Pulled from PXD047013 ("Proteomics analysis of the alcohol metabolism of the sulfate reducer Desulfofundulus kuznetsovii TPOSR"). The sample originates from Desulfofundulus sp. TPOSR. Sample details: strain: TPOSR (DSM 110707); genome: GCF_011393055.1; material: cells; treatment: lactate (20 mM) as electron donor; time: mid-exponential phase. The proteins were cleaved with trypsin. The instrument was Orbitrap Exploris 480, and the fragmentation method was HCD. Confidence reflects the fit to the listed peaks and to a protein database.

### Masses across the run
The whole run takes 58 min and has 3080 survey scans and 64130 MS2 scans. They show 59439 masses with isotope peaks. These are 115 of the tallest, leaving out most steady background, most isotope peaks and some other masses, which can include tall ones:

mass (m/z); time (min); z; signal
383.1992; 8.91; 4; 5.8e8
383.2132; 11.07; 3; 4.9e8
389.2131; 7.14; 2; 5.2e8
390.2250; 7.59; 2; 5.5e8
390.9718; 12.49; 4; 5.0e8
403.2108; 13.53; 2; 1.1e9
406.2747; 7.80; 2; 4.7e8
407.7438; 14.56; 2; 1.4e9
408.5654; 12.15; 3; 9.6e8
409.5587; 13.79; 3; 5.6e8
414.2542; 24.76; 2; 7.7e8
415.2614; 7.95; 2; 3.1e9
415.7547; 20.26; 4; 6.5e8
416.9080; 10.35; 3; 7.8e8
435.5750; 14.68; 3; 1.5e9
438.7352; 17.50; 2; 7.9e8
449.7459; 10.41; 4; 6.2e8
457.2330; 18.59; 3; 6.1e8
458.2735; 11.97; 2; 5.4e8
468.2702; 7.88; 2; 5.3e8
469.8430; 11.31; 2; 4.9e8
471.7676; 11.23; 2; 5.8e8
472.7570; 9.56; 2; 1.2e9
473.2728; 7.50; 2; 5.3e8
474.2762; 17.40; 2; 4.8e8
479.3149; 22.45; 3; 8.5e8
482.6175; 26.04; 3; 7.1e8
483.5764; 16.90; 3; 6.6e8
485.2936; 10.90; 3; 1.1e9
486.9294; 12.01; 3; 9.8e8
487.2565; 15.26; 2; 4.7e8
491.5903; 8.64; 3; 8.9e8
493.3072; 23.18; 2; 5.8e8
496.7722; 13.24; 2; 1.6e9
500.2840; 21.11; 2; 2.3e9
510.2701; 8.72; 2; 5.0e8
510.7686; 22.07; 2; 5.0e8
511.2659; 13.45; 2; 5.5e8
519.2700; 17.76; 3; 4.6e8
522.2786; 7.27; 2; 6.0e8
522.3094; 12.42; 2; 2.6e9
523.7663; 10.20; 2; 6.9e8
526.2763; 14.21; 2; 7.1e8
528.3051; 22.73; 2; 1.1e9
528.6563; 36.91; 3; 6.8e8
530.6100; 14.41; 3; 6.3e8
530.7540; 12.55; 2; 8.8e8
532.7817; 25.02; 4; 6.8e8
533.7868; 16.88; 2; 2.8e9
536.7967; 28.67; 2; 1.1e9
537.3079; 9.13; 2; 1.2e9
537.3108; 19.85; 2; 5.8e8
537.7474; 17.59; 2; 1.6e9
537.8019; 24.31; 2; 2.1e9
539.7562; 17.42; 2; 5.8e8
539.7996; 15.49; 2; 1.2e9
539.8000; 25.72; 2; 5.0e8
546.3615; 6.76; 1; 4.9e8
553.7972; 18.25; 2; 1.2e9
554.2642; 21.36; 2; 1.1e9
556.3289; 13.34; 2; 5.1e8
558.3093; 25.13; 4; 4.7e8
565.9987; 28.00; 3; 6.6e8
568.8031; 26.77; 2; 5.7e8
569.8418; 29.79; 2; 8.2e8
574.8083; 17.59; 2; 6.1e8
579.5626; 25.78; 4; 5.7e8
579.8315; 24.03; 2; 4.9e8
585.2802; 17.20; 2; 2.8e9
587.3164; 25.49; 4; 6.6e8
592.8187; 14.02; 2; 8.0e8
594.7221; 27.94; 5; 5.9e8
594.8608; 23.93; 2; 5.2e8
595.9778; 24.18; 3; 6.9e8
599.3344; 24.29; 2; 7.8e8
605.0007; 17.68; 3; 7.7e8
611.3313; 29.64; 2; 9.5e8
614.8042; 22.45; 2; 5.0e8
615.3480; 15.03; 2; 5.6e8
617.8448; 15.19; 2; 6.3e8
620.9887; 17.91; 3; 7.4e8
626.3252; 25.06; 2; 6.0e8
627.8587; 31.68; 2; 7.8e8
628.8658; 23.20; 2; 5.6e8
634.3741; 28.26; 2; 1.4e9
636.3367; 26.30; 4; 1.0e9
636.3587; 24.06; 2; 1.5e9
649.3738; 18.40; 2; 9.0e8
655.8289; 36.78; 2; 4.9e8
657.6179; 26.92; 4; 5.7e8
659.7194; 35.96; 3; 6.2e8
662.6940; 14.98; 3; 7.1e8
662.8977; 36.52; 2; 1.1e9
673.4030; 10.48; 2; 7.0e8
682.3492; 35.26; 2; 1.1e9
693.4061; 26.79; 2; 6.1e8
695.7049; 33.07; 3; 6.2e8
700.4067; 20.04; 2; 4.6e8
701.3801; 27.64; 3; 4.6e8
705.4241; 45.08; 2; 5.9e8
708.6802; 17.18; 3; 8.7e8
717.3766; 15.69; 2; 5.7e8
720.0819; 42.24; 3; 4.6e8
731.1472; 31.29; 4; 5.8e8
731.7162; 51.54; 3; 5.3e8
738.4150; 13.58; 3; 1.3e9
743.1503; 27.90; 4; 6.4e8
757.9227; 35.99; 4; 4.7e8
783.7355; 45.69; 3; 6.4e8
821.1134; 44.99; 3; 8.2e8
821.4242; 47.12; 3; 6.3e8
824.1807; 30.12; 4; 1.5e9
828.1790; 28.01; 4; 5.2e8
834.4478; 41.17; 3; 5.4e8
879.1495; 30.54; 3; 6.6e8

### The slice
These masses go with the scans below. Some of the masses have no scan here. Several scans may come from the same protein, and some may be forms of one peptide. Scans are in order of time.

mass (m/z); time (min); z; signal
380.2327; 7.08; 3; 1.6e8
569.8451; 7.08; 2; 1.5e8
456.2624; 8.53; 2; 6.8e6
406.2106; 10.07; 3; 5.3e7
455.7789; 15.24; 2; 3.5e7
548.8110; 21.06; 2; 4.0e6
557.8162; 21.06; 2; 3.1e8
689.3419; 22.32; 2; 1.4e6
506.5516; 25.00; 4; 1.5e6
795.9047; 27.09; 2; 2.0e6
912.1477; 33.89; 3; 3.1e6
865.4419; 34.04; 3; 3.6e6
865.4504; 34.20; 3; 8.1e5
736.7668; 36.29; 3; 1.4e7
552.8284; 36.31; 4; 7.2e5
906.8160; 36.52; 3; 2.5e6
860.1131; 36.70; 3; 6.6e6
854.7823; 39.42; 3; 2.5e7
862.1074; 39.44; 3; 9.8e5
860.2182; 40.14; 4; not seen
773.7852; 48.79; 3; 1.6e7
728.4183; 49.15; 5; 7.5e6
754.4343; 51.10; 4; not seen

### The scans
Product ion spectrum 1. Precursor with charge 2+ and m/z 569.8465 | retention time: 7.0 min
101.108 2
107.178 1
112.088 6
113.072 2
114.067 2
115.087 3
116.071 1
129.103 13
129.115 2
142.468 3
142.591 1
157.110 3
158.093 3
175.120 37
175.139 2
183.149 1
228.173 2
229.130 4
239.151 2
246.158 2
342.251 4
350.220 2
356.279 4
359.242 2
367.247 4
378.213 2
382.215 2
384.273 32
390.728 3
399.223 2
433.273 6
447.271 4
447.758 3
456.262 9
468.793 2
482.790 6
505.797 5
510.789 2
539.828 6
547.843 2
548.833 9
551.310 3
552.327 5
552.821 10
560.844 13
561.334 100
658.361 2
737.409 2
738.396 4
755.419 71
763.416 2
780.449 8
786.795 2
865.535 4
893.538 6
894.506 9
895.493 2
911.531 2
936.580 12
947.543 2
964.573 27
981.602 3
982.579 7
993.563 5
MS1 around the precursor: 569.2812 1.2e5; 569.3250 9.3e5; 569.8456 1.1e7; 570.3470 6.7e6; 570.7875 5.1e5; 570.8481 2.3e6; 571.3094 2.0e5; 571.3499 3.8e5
Best hit: KVRPGAGNIAR
Chance of being right: 99%
Runners-up: n/a
Protein: Nicotinate-nucleotide--dimethylbenzimidazole phosphoribosyltransferase (cobT, A0A1M6EZJ1, Desulfofundulus thermosubterraneus)
Identified fragments:
mz,ion
561.334,parent-NH3++
755.419,y8
175.120,y1
384.273,b3
964.573,b10
560.844,parent-H2O++
936.580,a10
456.262,y9++
780.449,b8
893.538,b9
482.790,b10++
112.088,R-NH3 immonium
993.563,y10-NH3
505.797,y10++
865.535,a9
447.271,b9++
229.130,y2-NH3
738.396,y8-NH3
356.279,a3
367.247,b3-NH3
158.093,y1-NH3
390.728,b8++
157.110,y1-H2O
378.213,y8++
658.361,y7
763.416,b8-NH3
228.173,b2
947.543,b10-NH3
129.115,R immonium
359.242,y3
246.158,y2
382.215,b8-NH3++
101.108,a1

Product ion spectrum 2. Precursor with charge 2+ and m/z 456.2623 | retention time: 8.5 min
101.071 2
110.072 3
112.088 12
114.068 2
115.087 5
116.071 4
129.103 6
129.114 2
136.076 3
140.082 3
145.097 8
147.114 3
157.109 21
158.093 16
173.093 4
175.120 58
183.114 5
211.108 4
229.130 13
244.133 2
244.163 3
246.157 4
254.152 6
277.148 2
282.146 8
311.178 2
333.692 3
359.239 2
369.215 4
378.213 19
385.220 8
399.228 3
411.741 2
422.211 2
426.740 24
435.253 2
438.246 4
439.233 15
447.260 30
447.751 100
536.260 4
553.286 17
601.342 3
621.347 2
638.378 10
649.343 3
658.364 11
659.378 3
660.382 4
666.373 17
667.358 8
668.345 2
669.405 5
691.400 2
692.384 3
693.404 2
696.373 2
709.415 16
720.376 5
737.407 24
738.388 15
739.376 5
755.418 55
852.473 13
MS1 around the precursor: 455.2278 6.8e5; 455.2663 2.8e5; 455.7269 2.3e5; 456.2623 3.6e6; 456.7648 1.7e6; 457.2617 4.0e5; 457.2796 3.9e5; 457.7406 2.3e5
Against scan 1, this peptide measures about 227.17 Da lighter. Recurring here: scan 1's y1, y2, y3, y7, y8 and y8++. Shifted by that mass, divided by the ion's charge: scan 1's b8 to 553.286 (b6 here), b8++ to 277.148 (b6++ here), b9 to 666.373 (b7 here), b9++ to 333.692 (b7++ here), b10 to 737.407 (b8 here).
Best hit: RPGAGNIAR
Chance of being right: 99%
Runners-up: n/a
Protein: Nicotinate-nucleotide--dimethylbenzimidazole phosphoribosyltransferase (cobT, A0A1M6EZJ1, Desulfofundulus thermosubterraneus)
Identified fragments:
mz,ion
447.751,parent-NH3++
175.120,y1
755.418,y8
447.260,parent-H2O++
737.407,b8
157.109,y1-H2O
378.213,y8++
666.373,b7
553.286,b6
709.415,a8
158.093,y1-NH3
738.388,y8-NH3
229.130,y2-NH3
112.088,R-NH3 immonium
658.364,y7
638.378,a7
720.376,b8-NH3
246.157,y2
536.260,b6-NH3
649.343,b7-NH3
333.692,b7++
601.342,y6
129.114,a1
422.211,b5-NH3
277.148,b6++
359.239,y3

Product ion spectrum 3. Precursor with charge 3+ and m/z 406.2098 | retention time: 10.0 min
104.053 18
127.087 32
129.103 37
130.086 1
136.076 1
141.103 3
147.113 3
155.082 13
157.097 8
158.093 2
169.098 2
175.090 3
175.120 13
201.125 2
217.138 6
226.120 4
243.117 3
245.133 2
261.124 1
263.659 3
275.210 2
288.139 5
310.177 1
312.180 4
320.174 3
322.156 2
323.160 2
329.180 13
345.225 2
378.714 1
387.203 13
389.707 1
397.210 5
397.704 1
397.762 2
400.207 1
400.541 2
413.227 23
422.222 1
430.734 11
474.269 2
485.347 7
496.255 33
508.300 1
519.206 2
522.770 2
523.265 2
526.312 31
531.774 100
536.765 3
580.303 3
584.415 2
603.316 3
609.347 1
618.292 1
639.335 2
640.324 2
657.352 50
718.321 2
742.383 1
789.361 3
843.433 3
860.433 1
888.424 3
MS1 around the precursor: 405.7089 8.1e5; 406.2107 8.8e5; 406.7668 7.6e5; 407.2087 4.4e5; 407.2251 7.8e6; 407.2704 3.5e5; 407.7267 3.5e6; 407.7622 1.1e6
Best hit: GPAMTREEAVR
Chance of being right: 99%
Runners-up: n/a
Protein: Nicotinate-nucleotide--dimethylbenzimidazole phosphoribosyltransferase (cobT, A0A1M6EZJ1, Desulfofundulus thermosubterraneus)
Identified fragments:
mz,ion
531.774,y9++
496.255,y8++
127.087,a2
104.053,M immonium
155.082,b2
175.120,y1
387.203,y10+++
430.734,y7++
226.120,b3
580.303,y10++
843.433,y7-NH3
141.103,internal PA-CO
603.316,y5
474.269,y4
345.225,y3
523.265,y9-NH3++
169.098,internal PA
158.093,y1-NH3
522.770,y9-H2O++
400.541,parent-H2O+++ M+1
400.207,parent-H2O+++
422.222,y7-NH3++
742.383,y6-NH3

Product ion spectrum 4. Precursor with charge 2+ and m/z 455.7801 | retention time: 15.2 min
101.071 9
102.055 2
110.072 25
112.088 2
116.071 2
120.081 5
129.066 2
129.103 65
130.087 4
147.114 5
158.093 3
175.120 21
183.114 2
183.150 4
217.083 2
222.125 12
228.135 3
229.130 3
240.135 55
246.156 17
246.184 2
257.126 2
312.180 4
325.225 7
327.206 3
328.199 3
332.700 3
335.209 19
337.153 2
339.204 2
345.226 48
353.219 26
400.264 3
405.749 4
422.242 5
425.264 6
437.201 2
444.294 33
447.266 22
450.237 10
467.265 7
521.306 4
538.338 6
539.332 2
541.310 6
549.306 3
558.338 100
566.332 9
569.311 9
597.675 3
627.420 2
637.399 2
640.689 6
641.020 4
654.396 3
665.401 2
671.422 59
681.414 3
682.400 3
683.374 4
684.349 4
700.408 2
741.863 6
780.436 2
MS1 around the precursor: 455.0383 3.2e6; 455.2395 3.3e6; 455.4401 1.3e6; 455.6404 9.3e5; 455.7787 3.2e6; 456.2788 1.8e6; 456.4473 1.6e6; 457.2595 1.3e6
Best hit: [Gln->pyro-Glu]-QKINVVAR
Chance of being right: 99%
Runners-up: n/a
Protein: Nicotinate-nucleotide--dimethylbenzimidazole phosphoribosyltransferase (cobT, A0A1M6EZJ1, Desulfofundulus thermosubterraneus)
Identified fragments:
mz,ion
558.338,y5
671.422,y6
240.135,b2
345.226,y3
444.294,y4
353.219,b3
447.266,parent-NH3++
175.120,y1
335.209,b3-H2O
246.156,y2
222.125,b2-H2O
450.237,b4-NH3
566.332,b5
101.071,Q immonium
467.265,b4
325.225,a3
541.310,y5-NH3
538.338,a5
228.135,internal IN
654.396,y6-NH3
158.093,y1-NH3
327.206,internal INV
328.199,y3-NH3
549.306,b5-NH3
229.130,y2-NH3
400.264,y7++
112.088,R-NH3 immonium
665.401,b6

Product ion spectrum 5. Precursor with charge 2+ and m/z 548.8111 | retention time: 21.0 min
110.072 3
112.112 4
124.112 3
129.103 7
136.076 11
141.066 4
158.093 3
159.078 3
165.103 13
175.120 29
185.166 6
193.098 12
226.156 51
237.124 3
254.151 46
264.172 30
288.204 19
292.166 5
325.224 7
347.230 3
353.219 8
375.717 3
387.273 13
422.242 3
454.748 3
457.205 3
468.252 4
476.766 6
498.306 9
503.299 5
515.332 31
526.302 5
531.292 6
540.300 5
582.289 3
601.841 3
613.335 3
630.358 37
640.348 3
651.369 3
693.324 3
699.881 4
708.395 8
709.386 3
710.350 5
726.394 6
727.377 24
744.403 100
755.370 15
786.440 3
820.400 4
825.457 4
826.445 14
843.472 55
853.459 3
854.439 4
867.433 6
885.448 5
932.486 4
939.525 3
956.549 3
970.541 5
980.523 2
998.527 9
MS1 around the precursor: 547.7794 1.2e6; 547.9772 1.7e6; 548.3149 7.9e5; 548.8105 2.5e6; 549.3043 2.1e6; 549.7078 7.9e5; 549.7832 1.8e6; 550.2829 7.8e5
Best hit: GT[Dehydrated]LVNDQVLR
Chance of being right: 90%
Runners-up: n/a
Protein: Nicotinate-nucleotide--dimethylbenzimidazole phosphoribosyltransferase (cobT, A0A1M6EZJ1, Desulfofundulus thermosubterraneus)
Identified fragments:
mz,ion
744.403,y6
843.472,y7
226.156,a3
254.151,b3
630.358,y5
515.332,y4
175.120,y1
727.377,y6-NH3
288.204,y2
826.445,y7-NH3
387.273,y3
498.306,y4-NH3
353.219,b4
325.224,a4
726.394,y6-H2O
540.300,parent-NH3++
710.350,b7
141.066,b2
825.457,y7-H2O
613.335,y5-NH3
939.525,y8-NH3
457.205,internal VNDQ
956.549,y8
158.093,y1-NH3
582.289,b6
422.242,y7++
693.324,b7-NH3

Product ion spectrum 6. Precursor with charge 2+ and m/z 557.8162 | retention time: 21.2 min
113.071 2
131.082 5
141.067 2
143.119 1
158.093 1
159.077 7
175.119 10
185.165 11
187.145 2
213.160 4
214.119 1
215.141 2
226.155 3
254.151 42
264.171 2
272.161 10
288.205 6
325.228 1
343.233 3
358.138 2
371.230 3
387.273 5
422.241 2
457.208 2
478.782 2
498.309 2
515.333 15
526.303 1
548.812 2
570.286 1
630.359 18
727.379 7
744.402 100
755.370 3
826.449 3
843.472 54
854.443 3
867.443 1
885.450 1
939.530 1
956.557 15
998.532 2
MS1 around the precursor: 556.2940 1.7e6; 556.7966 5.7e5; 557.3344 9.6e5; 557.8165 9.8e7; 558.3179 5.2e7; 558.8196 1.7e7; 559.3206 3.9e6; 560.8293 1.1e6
Relative to scan 5, this peptide measures about 18.01 Da heavier. Shared peaks include scan 5's y2, y3, y4, y5, y6, y7, y7++ and y8. Moved by the same mass: scan 5's b2 to 159.077, b3 to 272.161, b4 to 371.230.
Best hit: GTLVNDQVLR
Chance of being right: 99%
Runners-up: n/a
Protein: Nicotinate-nucleotide--dimethylbenzimidazole phosphoribosyltransferase (cobT, A0A1M6EZJ1, Desulfofundulus thermosubterraneus)
Identified fragments:
mz,ion
744.402,y6
843.472,y7
254.151,b3-H2O
630.359,y5
515.333,y4
956.557,y8
185.165,internal LV-CO
272.161,b3
175.119,y1
727.379,y6-NH3
159.077,b2
288.205,y2
387.273,y3
131.082,a2
213.160,internal LV
343.233,a4
371.230,b4
826.449,y7-NH3
498.309,y4-NH3
187.145,internal TL-CO
141.067,b2-H2O
358.138,internal NDQ
548.812,parent-H2O++
457.208,internal VNDQ
422.241,y7++
215.141,internal TL
478.782,y8++
214.119,internal VN
939.530,y8-NH3
158.093,y1-NH3

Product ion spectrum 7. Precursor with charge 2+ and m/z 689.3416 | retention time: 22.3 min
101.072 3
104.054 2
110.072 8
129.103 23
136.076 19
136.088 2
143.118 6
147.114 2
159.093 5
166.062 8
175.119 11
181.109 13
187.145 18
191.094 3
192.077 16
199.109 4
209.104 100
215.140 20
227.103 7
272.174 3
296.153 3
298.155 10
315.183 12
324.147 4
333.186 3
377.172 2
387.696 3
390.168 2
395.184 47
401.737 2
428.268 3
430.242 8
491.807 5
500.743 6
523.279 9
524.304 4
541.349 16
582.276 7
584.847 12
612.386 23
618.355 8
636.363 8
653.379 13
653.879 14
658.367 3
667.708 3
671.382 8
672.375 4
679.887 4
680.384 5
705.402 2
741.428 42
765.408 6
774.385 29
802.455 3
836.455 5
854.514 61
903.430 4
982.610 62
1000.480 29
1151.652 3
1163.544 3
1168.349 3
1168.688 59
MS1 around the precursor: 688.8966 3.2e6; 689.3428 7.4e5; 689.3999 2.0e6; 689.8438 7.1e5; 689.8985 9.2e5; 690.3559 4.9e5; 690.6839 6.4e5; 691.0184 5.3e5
Best hit: TLYPEPMAEAQK
Chance of being right: 60%
Runners-up: n/a
Protein: Nicotinate-nucleotide--dimethylbenzimidazole phosphoribosyltransferase (cobT, A0A1M6EZJ1, Desulfofundulus thermosubterraneus), if the peptide is right
Identified fragments:
mz,ion
1000.480,y9
774.385,y7
129.103,y1-H2O
215.140,b2
136.076,Y immonium
187.145,a2
582.276,y10++
500.743,y9++
903.430,b8
1163.544,y10
387.696,y7++
101.072,Q immonium
104.054,M immonium
147.114,y1

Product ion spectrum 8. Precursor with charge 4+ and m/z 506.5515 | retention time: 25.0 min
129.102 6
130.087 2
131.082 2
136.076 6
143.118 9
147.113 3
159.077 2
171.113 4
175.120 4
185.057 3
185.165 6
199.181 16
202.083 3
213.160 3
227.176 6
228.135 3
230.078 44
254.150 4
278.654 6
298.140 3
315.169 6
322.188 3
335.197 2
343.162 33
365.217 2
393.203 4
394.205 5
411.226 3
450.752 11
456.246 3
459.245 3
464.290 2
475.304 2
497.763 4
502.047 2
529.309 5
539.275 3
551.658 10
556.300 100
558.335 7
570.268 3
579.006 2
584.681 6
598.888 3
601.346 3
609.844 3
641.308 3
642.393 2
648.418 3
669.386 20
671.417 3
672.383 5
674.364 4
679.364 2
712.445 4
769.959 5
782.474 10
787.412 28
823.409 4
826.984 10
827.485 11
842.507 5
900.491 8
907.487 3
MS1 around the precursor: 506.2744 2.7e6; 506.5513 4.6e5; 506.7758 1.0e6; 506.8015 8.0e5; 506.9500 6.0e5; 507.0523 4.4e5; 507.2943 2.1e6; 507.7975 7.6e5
Relative to scan 4, this peptide measures about 1112.63 Da heavier. Recurring here: that scan's y1, y5 and y6.
Best hit: GTLVNDQVLRQKINVVAR
Chance of being right: 99%
Runners-up: n/a
Protein: Nicotinate-nucleotide--dimethylbenzimidazole phosphoribosyltransferase (cobT, A0A1M6EZJ1, Desulfofundulus thermosubterraneus)
Identified fragments:
mz,ion
827.485,y14++ M+1
826.984,y14++
782.474,y7-NH3
551.658,y14+++
558.335,y5
584.681,y15+++
769.959,y13++
254.150,b3-H2O
175.120,y1
712.445,y12++
648.418,y11++
671.417,y6
598.888,y10++
159.077,b2
502.047,parent-H2O++++
131.082,a2
464.290,y8++
475.304,y12+++

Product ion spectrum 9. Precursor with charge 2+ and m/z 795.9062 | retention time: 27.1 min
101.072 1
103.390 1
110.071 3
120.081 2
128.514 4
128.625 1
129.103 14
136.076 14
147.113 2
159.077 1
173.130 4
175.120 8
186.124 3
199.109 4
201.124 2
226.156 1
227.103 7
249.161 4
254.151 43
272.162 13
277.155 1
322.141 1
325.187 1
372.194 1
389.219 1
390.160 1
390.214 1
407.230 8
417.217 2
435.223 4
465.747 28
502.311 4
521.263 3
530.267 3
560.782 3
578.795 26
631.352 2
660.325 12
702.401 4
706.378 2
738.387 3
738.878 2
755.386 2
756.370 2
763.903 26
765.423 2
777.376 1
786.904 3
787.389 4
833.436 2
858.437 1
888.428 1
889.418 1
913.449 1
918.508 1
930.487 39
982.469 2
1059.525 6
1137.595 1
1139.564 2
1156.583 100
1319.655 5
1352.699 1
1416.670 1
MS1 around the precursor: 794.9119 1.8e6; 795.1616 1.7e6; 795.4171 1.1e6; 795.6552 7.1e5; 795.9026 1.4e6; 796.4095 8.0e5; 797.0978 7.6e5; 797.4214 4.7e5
Best hit: GTLYPEPMAEAQKR
Chance of being right: 99%
Runners-up: n/a
Protein: Nicotinate-nucleotide--dimethylbenzimidazole phosphoribosyltransferase (cobT, A0A1M6EZJ1, Desulfofundulus thermosubterraneus)
Identified fragments:
mz,ion
1156.583,y10
254.151,b3-H2O
930.487,y8
465.747,y8++
578.795,y10++
136.076,Y immonium
272.162,b3
660.325,y11++
407.230,a4
175.120,y1
227.103,internal PE
1059.525,y9
1319.655,y11
199.109,internal PE-CO
702.401,y6
787.389,parent-NH3++
249.161,internal LY-CO
435.223,b4
502.311,y4
530.267,y9++
521.263,y9-H2O++
786.904,parent-H2O++
1139.564,y10-NH3
833.436,y7
631.352,y5
417.217,y7++
101.072,Q immonium
1416.670,b13
913.449,y8-NH3
277.155,internal LY
159.077,b2
889.418,b8

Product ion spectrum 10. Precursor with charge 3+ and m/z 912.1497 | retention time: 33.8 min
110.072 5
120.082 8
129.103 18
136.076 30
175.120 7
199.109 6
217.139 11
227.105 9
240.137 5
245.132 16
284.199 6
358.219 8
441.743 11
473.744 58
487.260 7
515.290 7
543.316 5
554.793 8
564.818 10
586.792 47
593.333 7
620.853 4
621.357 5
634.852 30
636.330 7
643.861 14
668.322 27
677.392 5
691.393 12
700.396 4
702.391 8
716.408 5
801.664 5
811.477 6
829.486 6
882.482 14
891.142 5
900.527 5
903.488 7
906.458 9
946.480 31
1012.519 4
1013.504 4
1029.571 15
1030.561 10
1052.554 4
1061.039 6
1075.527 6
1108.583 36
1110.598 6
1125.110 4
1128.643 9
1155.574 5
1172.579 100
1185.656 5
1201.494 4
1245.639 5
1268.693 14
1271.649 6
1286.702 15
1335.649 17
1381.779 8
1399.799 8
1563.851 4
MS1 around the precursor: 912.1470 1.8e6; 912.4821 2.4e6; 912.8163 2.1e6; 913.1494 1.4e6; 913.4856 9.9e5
Best hit: MLLEKTIAEVGTLYPEPM[Oxidation]AEAQKR
Chance of being right: 99%
Runners-up: n/a
Protein: Nicotinate-nucleotide--dimethylbenzimidazole phosphoribosyltransferase (cobT, A0A1M6EZJ1, Desulfofundulus thermosubterraneus)
Identified fragments:
mz,ion
1172.579,y10
473.744,y8++
586.792,y10++
1108.583,y10-CH4SO
946.480,y8
136.076,Y immonium
634.852,b12-H2O++
668.322,y11++
1335.649,y11
245.132,b2
1029.571,b9
1286.702,b12
882.482,y8-CH4SO
643.861,b12++
1268.693,b12-H2O
691.393,b13-H2O++
217.139,a2
441.743,y8-CH4SO++
564.818,b10++
906.458,parent-NH3+++
1128.643,b10
227.105,internal PE
358.219,b3
1381.779,b13-H2O
702.391,y6
554.793,y10-CH4SO++
1399.799,b13
515.290,b9++
175.120,y1
636.330,y11-CH4SO++
593.333,b11++
487.260,b4
1075.527,y9
811.477,b7-H2O
1271.649,b23-H2O++
829.486,b7
199.109,internal PE-CO
716.408,b6
900.527,b8
1245.639,y22++
1185.656,b11
1052.554,b19++
700.396,b13++

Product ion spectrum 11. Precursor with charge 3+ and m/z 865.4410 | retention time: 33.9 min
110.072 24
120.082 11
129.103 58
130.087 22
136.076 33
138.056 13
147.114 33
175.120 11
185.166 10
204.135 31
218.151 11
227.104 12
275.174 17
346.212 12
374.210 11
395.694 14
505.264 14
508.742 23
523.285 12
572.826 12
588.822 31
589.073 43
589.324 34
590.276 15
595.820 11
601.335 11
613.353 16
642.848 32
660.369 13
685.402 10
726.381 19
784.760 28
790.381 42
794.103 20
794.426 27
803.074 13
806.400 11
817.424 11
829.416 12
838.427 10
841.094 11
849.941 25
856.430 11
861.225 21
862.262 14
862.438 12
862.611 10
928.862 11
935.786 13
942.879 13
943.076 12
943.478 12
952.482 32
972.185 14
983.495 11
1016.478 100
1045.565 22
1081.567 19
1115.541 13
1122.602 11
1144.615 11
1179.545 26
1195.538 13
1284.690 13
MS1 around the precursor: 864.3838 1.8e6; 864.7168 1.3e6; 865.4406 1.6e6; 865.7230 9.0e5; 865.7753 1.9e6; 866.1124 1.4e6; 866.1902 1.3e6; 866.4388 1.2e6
Best hit: M[Oxidation]LLEKTIAEVGTLYPEPM[Oxidation]AEAQK
Chance of being right: 90%
Runners-up: n/a
Protein: Nicotinate-nucleotide--dimethylbenzimidazole phosphoribosyltransferase (cobT, A0A1M6EZJ1, Desulfofundulus thermosubterraneus)
Identified fragments:
mz,ion
1016.478,y9
129.103,y1-H2O
790.381,y7
147.114,y1
136.076,Y immonium
952.482,y9-CH4SO
642.848,b12-H2O++
1179.545,y10
508.742,y9++
1045.565,b9
130.087,y1-NH3
726.381,y7-CH4SO
275.174,y2
590.276,y10++
395.694,y7++
1115.541,y10-CH4SO
1284.690,b12-H2O
523.285,b9++
346.212,y3
572.826,b10++
601.335,b11++
374.210,b3

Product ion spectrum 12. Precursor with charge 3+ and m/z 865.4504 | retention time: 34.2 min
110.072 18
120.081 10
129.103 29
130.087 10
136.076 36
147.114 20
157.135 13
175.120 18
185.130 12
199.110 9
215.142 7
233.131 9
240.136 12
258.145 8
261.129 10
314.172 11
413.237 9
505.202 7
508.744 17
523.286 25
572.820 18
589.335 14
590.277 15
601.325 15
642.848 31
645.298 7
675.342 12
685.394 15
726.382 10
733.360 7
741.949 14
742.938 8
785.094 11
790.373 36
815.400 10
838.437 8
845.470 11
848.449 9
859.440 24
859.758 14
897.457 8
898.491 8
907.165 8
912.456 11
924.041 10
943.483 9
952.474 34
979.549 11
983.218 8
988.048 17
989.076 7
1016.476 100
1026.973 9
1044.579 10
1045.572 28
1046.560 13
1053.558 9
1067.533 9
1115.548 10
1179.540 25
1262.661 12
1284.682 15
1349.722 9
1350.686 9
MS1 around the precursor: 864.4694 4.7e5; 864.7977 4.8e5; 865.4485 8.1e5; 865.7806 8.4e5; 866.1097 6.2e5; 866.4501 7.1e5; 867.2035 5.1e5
Same precursor as scan 11 and at about the same time. The peaks in common include scan 11's b10++, b11++, y1, y7, y9, y9++, y10 and y10++.
Best hit: M[Oxidation]LLEKTIAEVGTLYPEPM[Oxidation]AEAQK
Chance of being right: 90%
Runners-up: n/a
Protein: Nicotinate-nucleotide--dimethylbenzimidazole phosphoribosyltransferase (cobT, A0A1M6EZJ1, Desulfofundulus thermosubterraneus)
Identified fragments:
mz,ion
1016.476,y9
136.076,Y immonium
790.373,y7
952.474,y9-CH4SO
642.848,b12-H2O++
129.103,y1-H2O
1045.572,b9
1179.540,y10
523.286,b9++
859.440,parent-H2O+++
147.114,y1
572.820,b10++
508.744,y9++
590.277,y10++
601.325,b11++
1284.682,b12-H2O
859.758,parent-NH3+++
157.135,internal IA-CO
185.130,internal IA
314.172,internal IAE
845.470,b7
726.382,y7-CH4SO
261.129,b2
1115.548,y10-CH4SO
130.087,y1-NH3
233.131,a2
258.145,y2-NH3
838.437,b15++
898.491,b8-H2O
215.142,internal TI

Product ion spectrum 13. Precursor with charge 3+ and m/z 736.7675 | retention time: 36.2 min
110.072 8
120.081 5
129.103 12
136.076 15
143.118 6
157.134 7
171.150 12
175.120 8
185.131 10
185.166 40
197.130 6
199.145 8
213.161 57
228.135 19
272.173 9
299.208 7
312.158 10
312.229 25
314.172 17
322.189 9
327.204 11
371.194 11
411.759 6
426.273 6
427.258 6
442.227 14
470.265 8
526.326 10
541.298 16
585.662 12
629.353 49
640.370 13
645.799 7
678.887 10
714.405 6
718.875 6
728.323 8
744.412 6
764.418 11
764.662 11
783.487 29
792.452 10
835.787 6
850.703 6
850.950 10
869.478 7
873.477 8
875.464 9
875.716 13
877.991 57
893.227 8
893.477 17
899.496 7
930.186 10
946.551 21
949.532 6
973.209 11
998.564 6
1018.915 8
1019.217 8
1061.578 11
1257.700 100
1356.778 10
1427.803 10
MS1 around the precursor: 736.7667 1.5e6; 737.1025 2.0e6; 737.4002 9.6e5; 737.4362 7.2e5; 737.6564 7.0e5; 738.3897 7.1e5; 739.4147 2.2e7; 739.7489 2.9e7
Best hit: LVVVDVGVAVPVDYPGVLNRK
Chance of being right: 99%
Runners-up: n/a
Protein: Nicotinate-nucleotide--dimethylbenzimidazole phosphoribosyltransferase (cobT, A0A1M6EZJ1, Desulfofundulus thermosubterraneus)
Identified fragments:
mz,ion
1257.700,y11
213.161,b2
629.353,y11++
185.166,a2
783.487,y7
312.229,b3
946.551,y8
228.135,internal LN
314.172,internal VVD
136.076,Y immonium
129.103,y1-H2O
171.150,internal VV-CO
327.204,internal VLN
1061.578,y9
371.194,internal VDVG
526.326,b5
312.158,internal PVD
1427.803,y13
678.887,y12++
792.452,y15++
1356.778,y12
199.145,internal VV
899.496,y17++
998.564,y19++
714.405,y13++
197.130,internal VP

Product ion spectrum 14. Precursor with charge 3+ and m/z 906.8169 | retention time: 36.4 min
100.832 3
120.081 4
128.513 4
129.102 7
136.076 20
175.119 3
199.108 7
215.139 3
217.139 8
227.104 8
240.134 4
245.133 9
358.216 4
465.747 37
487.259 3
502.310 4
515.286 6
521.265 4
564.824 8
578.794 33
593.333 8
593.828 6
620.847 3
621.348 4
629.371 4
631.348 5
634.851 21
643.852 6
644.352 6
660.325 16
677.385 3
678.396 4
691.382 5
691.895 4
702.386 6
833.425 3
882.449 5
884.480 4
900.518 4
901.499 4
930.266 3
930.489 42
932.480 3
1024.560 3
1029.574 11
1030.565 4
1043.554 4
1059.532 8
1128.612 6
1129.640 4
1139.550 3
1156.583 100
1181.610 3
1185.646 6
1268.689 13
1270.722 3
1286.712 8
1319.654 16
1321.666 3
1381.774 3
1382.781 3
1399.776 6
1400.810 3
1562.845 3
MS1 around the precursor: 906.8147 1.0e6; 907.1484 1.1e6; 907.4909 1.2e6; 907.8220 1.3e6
Relative to scan 10, this peptide measures about 16.00 Da lighter. Recurring here: scan 10's b10++, b11, b11++, b12, b12++, b13, y1 and y6. Shifted by that mass, divided by the ion's charge: scan 10's y8 to 930.489, y8++ to 465.747, y9 to 1059.532, y10 to 1156.583, y10++ to 578.794.
Best hit: MLLEKTIAEVGTLYPEPMAEAQKR
Chance of being right: 99%
Runners-up: n/a
Protein: Nicotinate-nucleotide--dimethylbenzimidazole phosphoribosyltransferase (cobT, A0A1M6EZJ1, Desulfofundulus thermosubterraneus)
Identified fragments:
mz,ion
1156.583,y10
930.489,y8
465.747,y8++
578.794,y10++
634.851,b12-H2O++
136.076,Y immonium
1319.654,y11
660.325,y11++
1268.689,b12-H2O
1029.574,b9
245.133,b2
227.104,internal PE
1286.712,b12
593.333,b11++
217.139,a2
564.824,b10++
1059.532,y9
199.108,internal PE-CO
644.352,b12++ M+1
1128.612,b10
1399.776,b13
643.852,b12++
702.386,y6
515.286,b9++
1185.646,b11
691.382,b13-H2O++
631.348,y5
691.895,b13-NH3++
1043.554,y19-H2O++
521.265,y9-H2O++
900.518,b8
502.310,y4
358.216,b3
1382.781,b13-NH3
1381.774,b13-H2O
487.259,b4
175.119,y1
1562.845,b14
1139.550,y10-NH3
215.139,internal TI
833.425,y7

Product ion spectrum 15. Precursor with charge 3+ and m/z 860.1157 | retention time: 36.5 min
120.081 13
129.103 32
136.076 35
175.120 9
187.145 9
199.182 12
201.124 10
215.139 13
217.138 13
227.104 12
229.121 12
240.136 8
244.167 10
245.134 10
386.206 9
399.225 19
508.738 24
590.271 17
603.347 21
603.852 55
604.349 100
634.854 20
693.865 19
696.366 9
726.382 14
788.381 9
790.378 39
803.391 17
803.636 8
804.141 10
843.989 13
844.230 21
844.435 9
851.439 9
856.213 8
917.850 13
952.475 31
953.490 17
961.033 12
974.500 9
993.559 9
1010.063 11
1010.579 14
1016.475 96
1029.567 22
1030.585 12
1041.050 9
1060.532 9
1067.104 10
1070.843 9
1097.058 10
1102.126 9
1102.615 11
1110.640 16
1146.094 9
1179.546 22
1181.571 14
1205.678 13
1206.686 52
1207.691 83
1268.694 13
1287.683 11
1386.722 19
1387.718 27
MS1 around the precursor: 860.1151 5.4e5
Compared with scan 11, this peptide measures about 15.98 Da lighter. Recurring here: that scan's y7, y9, y9++, y10 and y10++. Moved by the same mass: that scan's b9 to 1029.567.
Best hit: MLLEKTIAEVGTLYPEPM[Oxidation]AEAQK
Chance of being right: 60%
Runners-up: n/a
Protein: Nicotinate-nucleotide--dimethylbenzimidazole phosphoribosyltransferase (cobT, A0A1M6EZJ1, Desulfofundulus thermosubterraneus), if the peptide is right
Identified fragments:
mz,ion
1016.475,y9
790.378,y7
136.076,Y immonium
129.103,y1-H2O
952.475,y9-CH4SO
508.738,y9++
1179.546,y10
1029.567,b9
634.854,b12-H2O++
590.271,y10++
1110.640,b10-H2O
726.382,y7-CH4SO
217.138,a2
1268.694,b12-H2O
229.121,y4-H2O++
245.134,b2

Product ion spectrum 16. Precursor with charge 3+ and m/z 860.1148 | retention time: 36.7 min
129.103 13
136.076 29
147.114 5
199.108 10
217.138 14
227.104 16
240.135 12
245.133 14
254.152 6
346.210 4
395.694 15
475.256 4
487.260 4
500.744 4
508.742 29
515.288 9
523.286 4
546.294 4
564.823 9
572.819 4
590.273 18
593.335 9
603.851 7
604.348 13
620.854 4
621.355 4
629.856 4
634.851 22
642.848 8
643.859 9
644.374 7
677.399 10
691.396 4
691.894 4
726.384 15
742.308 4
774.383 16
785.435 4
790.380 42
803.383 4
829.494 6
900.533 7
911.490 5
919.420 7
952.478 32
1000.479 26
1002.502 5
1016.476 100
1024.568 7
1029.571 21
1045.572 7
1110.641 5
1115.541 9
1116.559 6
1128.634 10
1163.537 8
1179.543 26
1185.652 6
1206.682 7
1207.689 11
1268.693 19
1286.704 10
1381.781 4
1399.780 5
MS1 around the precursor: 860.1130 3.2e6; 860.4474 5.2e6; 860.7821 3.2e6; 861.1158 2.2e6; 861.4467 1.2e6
Against scan 11, the neutral mass is about 15.98 Da lighter. Shared peaks include scan 11's y1, y3, y7, y7++, y9, y9++, y10 and y10++. Moved by the same mass, divided by the ion's charge: scan 11's b9 to 1029.571, b9++ to 515.288, b10++ to 564.823, b11++ to 593.335.
Best hit: MLLEKTIAEVGTLYPEPM[Oxidation]AEAQK
Chance of being right: 99%
Runners-up: n/a
Protein: Nicotinate-nucleotide--dimethylbenzimidazole phosphoribosyltransferase (cobT, A0A1M6EZJ1, Desulfofundulus thermosubterraneus)
Identified fragments:
mz,ion
1016.476,y9
790.380,y7
952.478,y9-CH4SO
508.742,y9++
136.076,Y immonium
1179.543,y10
634.851,b12-H2O++
1029.571,b9
1268.693,b12-H2O
590.273,y10++
227.104,internal PE
395.694,y7++
726.384,y7-CH4SO
245.133,b2
217.138,a2
129.103,y1-H2O
1286.704,b12
199.108,internal PE-CO
1128.634,b10
1115.541,y10-CH4SO
643.859,b12++
593.335,b11++
564.823,b10++
515.288,b9++
900.533,b8
919.420,y8
1185.652,b11
829.494,b7
1110.641,b10-H2O
1399.780,b13
147.114,y1
691.894,b13-NH3++
346.210,y3
487.260,b4
546.294,y5
475.256,y4
1381.781,b13-H2O
691.396,b13-H2O++

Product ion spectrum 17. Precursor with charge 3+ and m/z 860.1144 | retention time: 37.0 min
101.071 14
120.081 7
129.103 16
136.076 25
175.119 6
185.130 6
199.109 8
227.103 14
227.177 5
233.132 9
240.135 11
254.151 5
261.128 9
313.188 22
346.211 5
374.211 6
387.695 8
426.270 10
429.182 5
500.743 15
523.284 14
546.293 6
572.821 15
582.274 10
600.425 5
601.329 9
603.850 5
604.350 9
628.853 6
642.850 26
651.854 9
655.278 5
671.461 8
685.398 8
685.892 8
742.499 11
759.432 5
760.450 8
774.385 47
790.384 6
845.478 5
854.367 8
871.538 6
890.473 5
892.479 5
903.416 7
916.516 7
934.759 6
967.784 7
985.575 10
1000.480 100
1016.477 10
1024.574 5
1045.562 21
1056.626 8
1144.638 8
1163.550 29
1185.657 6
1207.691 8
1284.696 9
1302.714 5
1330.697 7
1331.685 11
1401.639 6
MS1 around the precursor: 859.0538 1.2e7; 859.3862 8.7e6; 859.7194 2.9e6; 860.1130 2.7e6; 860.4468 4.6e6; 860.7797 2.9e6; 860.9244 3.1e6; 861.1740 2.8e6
Relative to scan 11, this peptide measures about 15.98 Da lighter. The peaks in common include that scan's b3, b9, b9++, b10++, b11++ and y3. Moved by the same mass, divided by the ion's charge: scan 11's y7 to 774.385, y7++ to 387.695, y9 to 1000.480, y9++ to 500.743, y10 to 1163.550.
Best hit: M[Oxidation]LLEKTIAEVGTLYPEPMAEAQK
Chance of being right: 99%
Runners-up: n/a
Protein: Nicotinate-nucleotide--dimethylbenzimidazole phosphoribosyltransferase (cobT, A0A1M6EZJ1, Desulfofundulus thermosubterraneus)
Identified fragments:
mz,ion
1000.480,y9
774.385,y7
1163.550,y10
642.850,b12-H2O++
136.076,Y immonium
1045.562,b9
129.103,y1-H2O
500.743,y9++
572.821,b10++
101.071,Q immonium
227.103,internal PE
523.284,b9++
582.274,y10++
601.329,b11++
651.854,b12++
1284.696,b12-H2O
261.128,b2
233.132,a2
387.695,y7++
1144.638,b10
199.109,internal PE-CO
916.516,b8
903.416,y8
374.211,b3
185.130,internal IA
546.293,y5
1302.714,b12
845.478,b7
655.278,internal PEPMAE
346.211,y3
429.182,internal EPMA
227.177,internal LL

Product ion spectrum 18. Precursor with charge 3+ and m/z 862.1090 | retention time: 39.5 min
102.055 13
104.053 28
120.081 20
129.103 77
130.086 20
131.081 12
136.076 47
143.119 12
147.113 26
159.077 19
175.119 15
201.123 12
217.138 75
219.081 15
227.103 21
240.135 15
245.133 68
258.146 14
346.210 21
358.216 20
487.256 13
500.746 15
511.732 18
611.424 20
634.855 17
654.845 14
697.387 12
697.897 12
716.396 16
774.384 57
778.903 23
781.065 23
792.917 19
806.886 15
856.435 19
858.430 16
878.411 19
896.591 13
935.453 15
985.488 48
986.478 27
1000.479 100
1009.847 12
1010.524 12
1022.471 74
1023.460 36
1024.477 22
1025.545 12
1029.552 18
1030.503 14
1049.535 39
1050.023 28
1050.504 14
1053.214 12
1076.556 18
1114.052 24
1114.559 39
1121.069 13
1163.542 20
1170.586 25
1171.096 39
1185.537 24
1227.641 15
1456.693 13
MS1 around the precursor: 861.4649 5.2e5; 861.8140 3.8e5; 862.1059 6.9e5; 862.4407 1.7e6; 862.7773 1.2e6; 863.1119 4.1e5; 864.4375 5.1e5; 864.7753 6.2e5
Best hit: none found

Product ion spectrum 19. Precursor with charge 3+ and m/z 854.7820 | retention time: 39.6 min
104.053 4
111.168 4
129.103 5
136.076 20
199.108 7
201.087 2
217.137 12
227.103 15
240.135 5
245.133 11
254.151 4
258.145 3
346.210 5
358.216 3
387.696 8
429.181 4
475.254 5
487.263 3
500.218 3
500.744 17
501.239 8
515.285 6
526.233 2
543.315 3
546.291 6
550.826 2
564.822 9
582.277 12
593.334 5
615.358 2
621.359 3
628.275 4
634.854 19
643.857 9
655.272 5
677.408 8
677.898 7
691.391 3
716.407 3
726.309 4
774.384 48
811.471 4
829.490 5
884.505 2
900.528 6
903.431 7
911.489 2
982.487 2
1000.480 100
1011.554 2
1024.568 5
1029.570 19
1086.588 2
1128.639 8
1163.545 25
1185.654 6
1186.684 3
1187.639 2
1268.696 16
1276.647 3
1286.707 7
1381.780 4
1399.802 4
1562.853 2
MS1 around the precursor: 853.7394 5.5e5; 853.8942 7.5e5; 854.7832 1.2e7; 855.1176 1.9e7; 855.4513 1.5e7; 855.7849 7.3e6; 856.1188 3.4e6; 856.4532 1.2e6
Compared with scan 17, this peptide measures about 16.00 Da lighter. Shared peaks include scan 17's y5, y7, y7++, y8, y9, y9++, y10 and y10++. Moved by the same mass: scan 17's b2 to 245.133, b3 to 358.216, b7 to 829.490, b8 to 900.528, b9 to 1029.570.
Best hit: MLLEKTIAEVGTLYPEPMAEAQK
Chance of being right: 99%
Runners-up: n/a
Protein: Nicotinate-nucleotide--dimethylbenzimidazole phosphoribosyltransferase (cobT, A0A1M6EZJ1, Desulfofundulus thermosubterraneus)
Identified fragments:
mz,ion
1000.480,y9
774.384,y7
1163.545,y10
136.076,Y immonium
634.854,b12-H2O++
1029.570,b9
500.744,y9++
1268.696,b12-H2O
227.103,internal PE
217.137,a2
582.277,y10++
245.133,b2
564.822,b10++
643.857,b12++
1128.639,b10
387.696,y7++
1286.707,b12
199.108,internal PE-CO
903.431,y8
900.528,b8
1185.654,b11
546.291,y5
515.285,b9++
593.334,b11++
129.103,y1-H2O
346.210,y3
475.254,y4
829.490,b7
1399.802,b13
429.181,internal EPMA
628.275,internal PMAEAQ
1381.780,b13-H2O
811.471,b7-H2O
104.053,M immonium
258.145,y2-NH3
487.263,b4
716.407,b6
500.218,internal PMAEA
358.216,b3
691.391,b13-H2O++
1562.853,b14
1011.554,b9-H2O
201.087,internal AE
526.233,internal PEPMA
615.358,b5

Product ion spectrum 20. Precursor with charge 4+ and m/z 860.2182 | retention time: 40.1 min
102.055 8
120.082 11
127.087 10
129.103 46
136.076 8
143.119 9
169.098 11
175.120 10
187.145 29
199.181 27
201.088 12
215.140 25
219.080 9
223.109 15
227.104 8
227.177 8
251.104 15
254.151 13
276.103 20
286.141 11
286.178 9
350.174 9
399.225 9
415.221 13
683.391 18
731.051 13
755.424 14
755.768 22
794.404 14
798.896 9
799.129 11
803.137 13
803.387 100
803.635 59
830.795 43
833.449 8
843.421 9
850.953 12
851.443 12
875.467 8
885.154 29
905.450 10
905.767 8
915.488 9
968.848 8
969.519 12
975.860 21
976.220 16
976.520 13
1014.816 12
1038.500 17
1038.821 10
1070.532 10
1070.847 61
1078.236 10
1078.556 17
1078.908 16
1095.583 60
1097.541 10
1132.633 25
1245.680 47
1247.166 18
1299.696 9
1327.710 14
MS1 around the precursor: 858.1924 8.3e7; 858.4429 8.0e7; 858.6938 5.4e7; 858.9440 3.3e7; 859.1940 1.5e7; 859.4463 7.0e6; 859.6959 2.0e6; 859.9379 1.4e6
Best hit: TIAEVGTLYPEPMAEAQKRLDSLIKPPGSLGR
Chance of being right: 90%
Runners-up: n/a
Protein: Nicotinate-nucleotide--dimethylbenzimidazole phosphoribosyltransferase (cobT, A0A1M6EZJ1, Desulfofundulus thermosubterraneus)
Identified fragments:
mz,ion
1245.680,y23++
830.795,y23+++
885.154,y24+++
187.145,a2
215.140,b2
1132.633,y21++
683.391,y7
755.424,y21+++
415.221,b4
286.141,internal EVG
175.120,y1
286.178,b3
136.076,Y immonium
102.055,E immonium

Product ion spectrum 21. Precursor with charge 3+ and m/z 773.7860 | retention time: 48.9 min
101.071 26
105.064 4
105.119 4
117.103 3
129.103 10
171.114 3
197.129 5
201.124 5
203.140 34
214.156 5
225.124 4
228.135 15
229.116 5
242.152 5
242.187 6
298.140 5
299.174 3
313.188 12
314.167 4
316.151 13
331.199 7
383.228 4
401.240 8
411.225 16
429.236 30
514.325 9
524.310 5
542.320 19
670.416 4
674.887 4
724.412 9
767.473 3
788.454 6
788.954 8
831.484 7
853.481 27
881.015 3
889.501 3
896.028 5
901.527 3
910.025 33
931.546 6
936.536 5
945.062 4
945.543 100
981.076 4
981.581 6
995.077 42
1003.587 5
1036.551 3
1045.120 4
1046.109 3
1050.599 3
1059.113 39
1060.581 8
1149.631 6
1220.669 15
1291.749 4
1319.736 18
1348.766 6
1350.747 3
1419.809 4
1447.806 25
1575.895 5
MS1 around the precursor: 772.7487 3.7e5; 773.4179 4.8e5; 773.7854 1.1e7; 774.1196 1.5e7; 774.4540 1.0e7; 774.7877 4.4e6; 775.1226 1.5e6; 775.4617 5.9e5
Best hit: LDSLIKPPGSLGRLEELAVQLA
Chance of being right: 99%
Runners-up: n/a
Protein: Nicotinate-nucleotide--dimethylbenzimidazole phosphoribosyltransferase (cobT, A0A1M6EZJ1, Desulfofundulus thermosubterraneus)
Identified fragments:
mz,ion
945.543,b18++
995.077,b19++
1059.113,b20++
203.140,y2
910.025,b17++
429.236,b4
853.481,b16++
101.071,Q immonium
542.320,b5
411.225,b4-H2O
228.135,internal VQ
316.151,b3
313.188,y3-H2O
514.325,a5
788.954,b15++
401.240,a4
331.199,y3
242.187,internal IK
524.310,b5-H2O
229.116,b2
936.536,b18-H2O++
201.124,a2
298.140,b3-H2O
214.156,internal QL-CO
242.152,internal QL
670.416,b6
171.114,internal LG
1050.599,b20-NH3++
767.473,b7
299.174,internal AVQ
1046.109,y20++

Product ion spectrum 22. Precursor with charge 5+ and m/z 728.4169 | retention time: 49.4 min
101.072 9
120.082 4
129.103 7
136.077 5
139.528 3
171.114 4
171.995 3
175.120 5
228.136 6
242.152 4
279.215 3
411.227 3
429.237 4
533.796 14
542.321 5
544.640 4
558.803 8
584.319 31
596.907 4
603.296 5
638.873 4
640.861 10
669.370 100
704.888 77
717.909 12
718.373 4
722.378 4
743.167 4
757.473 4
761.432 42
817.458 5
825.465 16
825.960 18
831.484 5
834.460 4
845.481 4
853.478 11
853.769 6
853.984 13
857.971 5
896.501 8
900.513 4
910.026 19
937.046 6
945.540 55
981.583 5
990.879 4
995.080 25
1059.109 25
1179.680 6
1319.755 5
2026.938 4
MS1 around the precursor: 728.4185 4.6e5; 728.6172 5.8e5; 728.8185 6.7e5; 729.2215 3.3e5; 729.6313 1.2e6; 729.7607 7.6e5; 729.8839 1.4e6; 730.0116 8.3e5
Compared with scan 21, the neutral mass is about 1318.71 Da heavier. The peaks in common include scan 21's b4, b5, b16++, b17++, b18++, b19++ and b20++.
Best hit: LDSLIKPPGSLGRLEELAVQLAGITGNPRPVVGDR
Chance of being right: 90%
Runners-up: n/a
Protein: Nicotinate-nucleotide--dimethylbenzimidazole phosphoribosyltransferase (cobT, A0A1M6EZJ1, Desulfofundulus thermosubterraneus)
Identified fragments:
mz,ion
669.370,y13++
704.888,y14++
945.540,b18++
761.432,y15++
584.319,y11++
1059.109,b20++
995.080,b19++
910.026,b17++
825.960,y16++ M+1
825.465,y16++
533.796,y10++
853.984,b16++ M+1
853.478,b16++
640.861,y12++
101.072,Q immonium
228.136,internal VQ
1179.680,b23++
542.321,b5
175.120,y1
429.237,b4
171.114,internal LG
242.152,internal QL
411.227,b4-H2O

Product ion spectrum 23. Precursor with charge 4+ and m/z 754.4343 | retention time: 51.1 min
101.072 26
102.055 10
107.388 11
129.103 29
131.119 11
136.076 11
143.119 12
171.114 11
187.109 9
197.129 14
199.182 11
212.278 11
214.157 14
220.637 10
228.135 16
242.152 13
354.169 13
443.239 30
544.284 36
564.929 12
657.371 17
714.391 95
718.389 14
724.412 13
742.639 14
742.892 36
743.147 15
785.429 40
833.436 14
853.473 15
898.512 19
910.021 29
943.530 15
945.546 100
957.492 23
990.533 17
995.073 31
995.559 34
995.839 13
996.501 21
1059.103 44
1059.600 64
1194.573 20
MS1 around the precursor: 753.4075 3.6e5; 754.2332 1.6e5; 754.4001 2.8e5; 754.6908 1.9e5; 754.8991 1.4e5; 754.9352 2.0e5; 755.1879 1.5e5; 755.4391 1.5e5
Compared with scan 22, the neutral mass is about 623.34 Da lighter. Recurring here: scan 22's b16++, b17++, b18++, b19++ and b20++.
Best hit: LDSLIKPPGSLGRLEELAVQLAGITGNPR
Chance of being right: 90%
Runners-up: n/a
Protein: Nicotinate-nucleotide--dimethylbenzimidazole phosphoribosyltransferase (cobT, A0A1M6EZJ1, Desulfofundulus thermosubterraneus)
Identified fragments:
mz,ion
945.546,b18++
714.391,y7
1059.600,b20++ M+1
1059.103,b20++
785.429,y8
544.284,y5
995.559,y19-NH3++
995.073,b19++
443.239,y4
910.021,b17++
101.072,Q immonium
898.512,y9
657.371,y6
228.135,internal VQ
853.473,b16++
214.157,internal QL-CO
242.152,internal QL
143.119,internal LG-CO
171.114,internal LG
102.055,E immonium

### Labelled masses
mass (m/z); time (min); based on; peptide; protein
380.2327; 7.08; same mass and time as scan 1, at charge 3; KVRPGAGNIAR; cobT
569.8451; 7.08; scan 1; KVRPGAGNIAR; cobT
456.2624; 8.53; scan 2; RPGAGNIAR; cobT
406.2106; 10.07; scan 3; GPAMTREEAVR; cobT
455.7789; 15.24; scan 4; [Gln->pyro-Glu]-QKINVVAR; cobT
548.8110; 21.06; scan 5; GT[Dehydrated]LVNDQVLR; cobT
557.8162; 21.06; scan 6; GTLVNDQVLR; cobT
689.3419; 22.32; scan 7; TLYPEPMAEAQK (uncertain); cobT, if the peptide is right
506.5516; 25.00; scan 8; GTLVNDQVLRQKINVVAR; cobT
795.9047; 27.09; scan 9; GTLYPEPMAEAQKR; cobT
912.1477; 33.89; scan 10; MLLEKTIAEVGTLYPEPM[Oxidation]AEAQKR; cobT
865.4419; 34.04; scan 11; M[Oxidation]LLEKTIAEVGTLYPEPM[Oxidation]AEAQK; cobT
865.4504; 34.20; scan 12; M[Oxidation]LLEKTIAEVGTLYPEPM[Oxidation]AEAQK; cobT
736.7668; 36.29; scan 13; LVVVDVGVAVPVDYPGVLNRK; cobT
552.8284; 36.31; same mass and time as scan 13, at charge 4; LVVVDVGVAVPVDYPGVLNRK; cobT
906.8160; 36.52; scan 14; MLLEKTIAEVGTLYPEPMAEAQKR; cobT
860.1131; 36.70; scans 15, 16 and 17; M[Oxidation]LLEKTIAEVGTLYPEPMAEAQK; cobT
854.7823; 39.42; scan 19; MLLEKTIAEVGTLYPEPMAEAQK; cobT
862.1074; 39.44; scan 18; unknown; -
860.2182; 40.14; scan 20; TIAEVGTLYPEPMAEAQKRLDSLIKPPGSLGR; cobT
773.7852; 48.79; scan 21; LDSLIKPPGSLGRLEELAVQLA; cobT
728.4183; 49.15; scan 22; LDSLIKPPGSLGRLEELAVQLAGITGNPRPVVGDR; cobT
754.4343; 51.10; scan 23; LDSLIKPPGSLGRLEELAVQLAGITGNPR; cobT

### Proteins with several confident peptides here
- Scans 1, 2, 3, 4, 5, 6, 8, 9, 10, 11, 12, 13, 14, 16, 17, 19, 20, 21, 22 and 23: 14 peptides of Nicotinate-nucleotide--dimethylbenzimidazole phosphoribosyltransferase (cobT, A0A1M6EZJ1, Desulfofundulus thermosubterraneus). These scans cover residues 1-59, 108-149 and 201-218 of its 355 residues. Scans 7 and 15 may belong here too.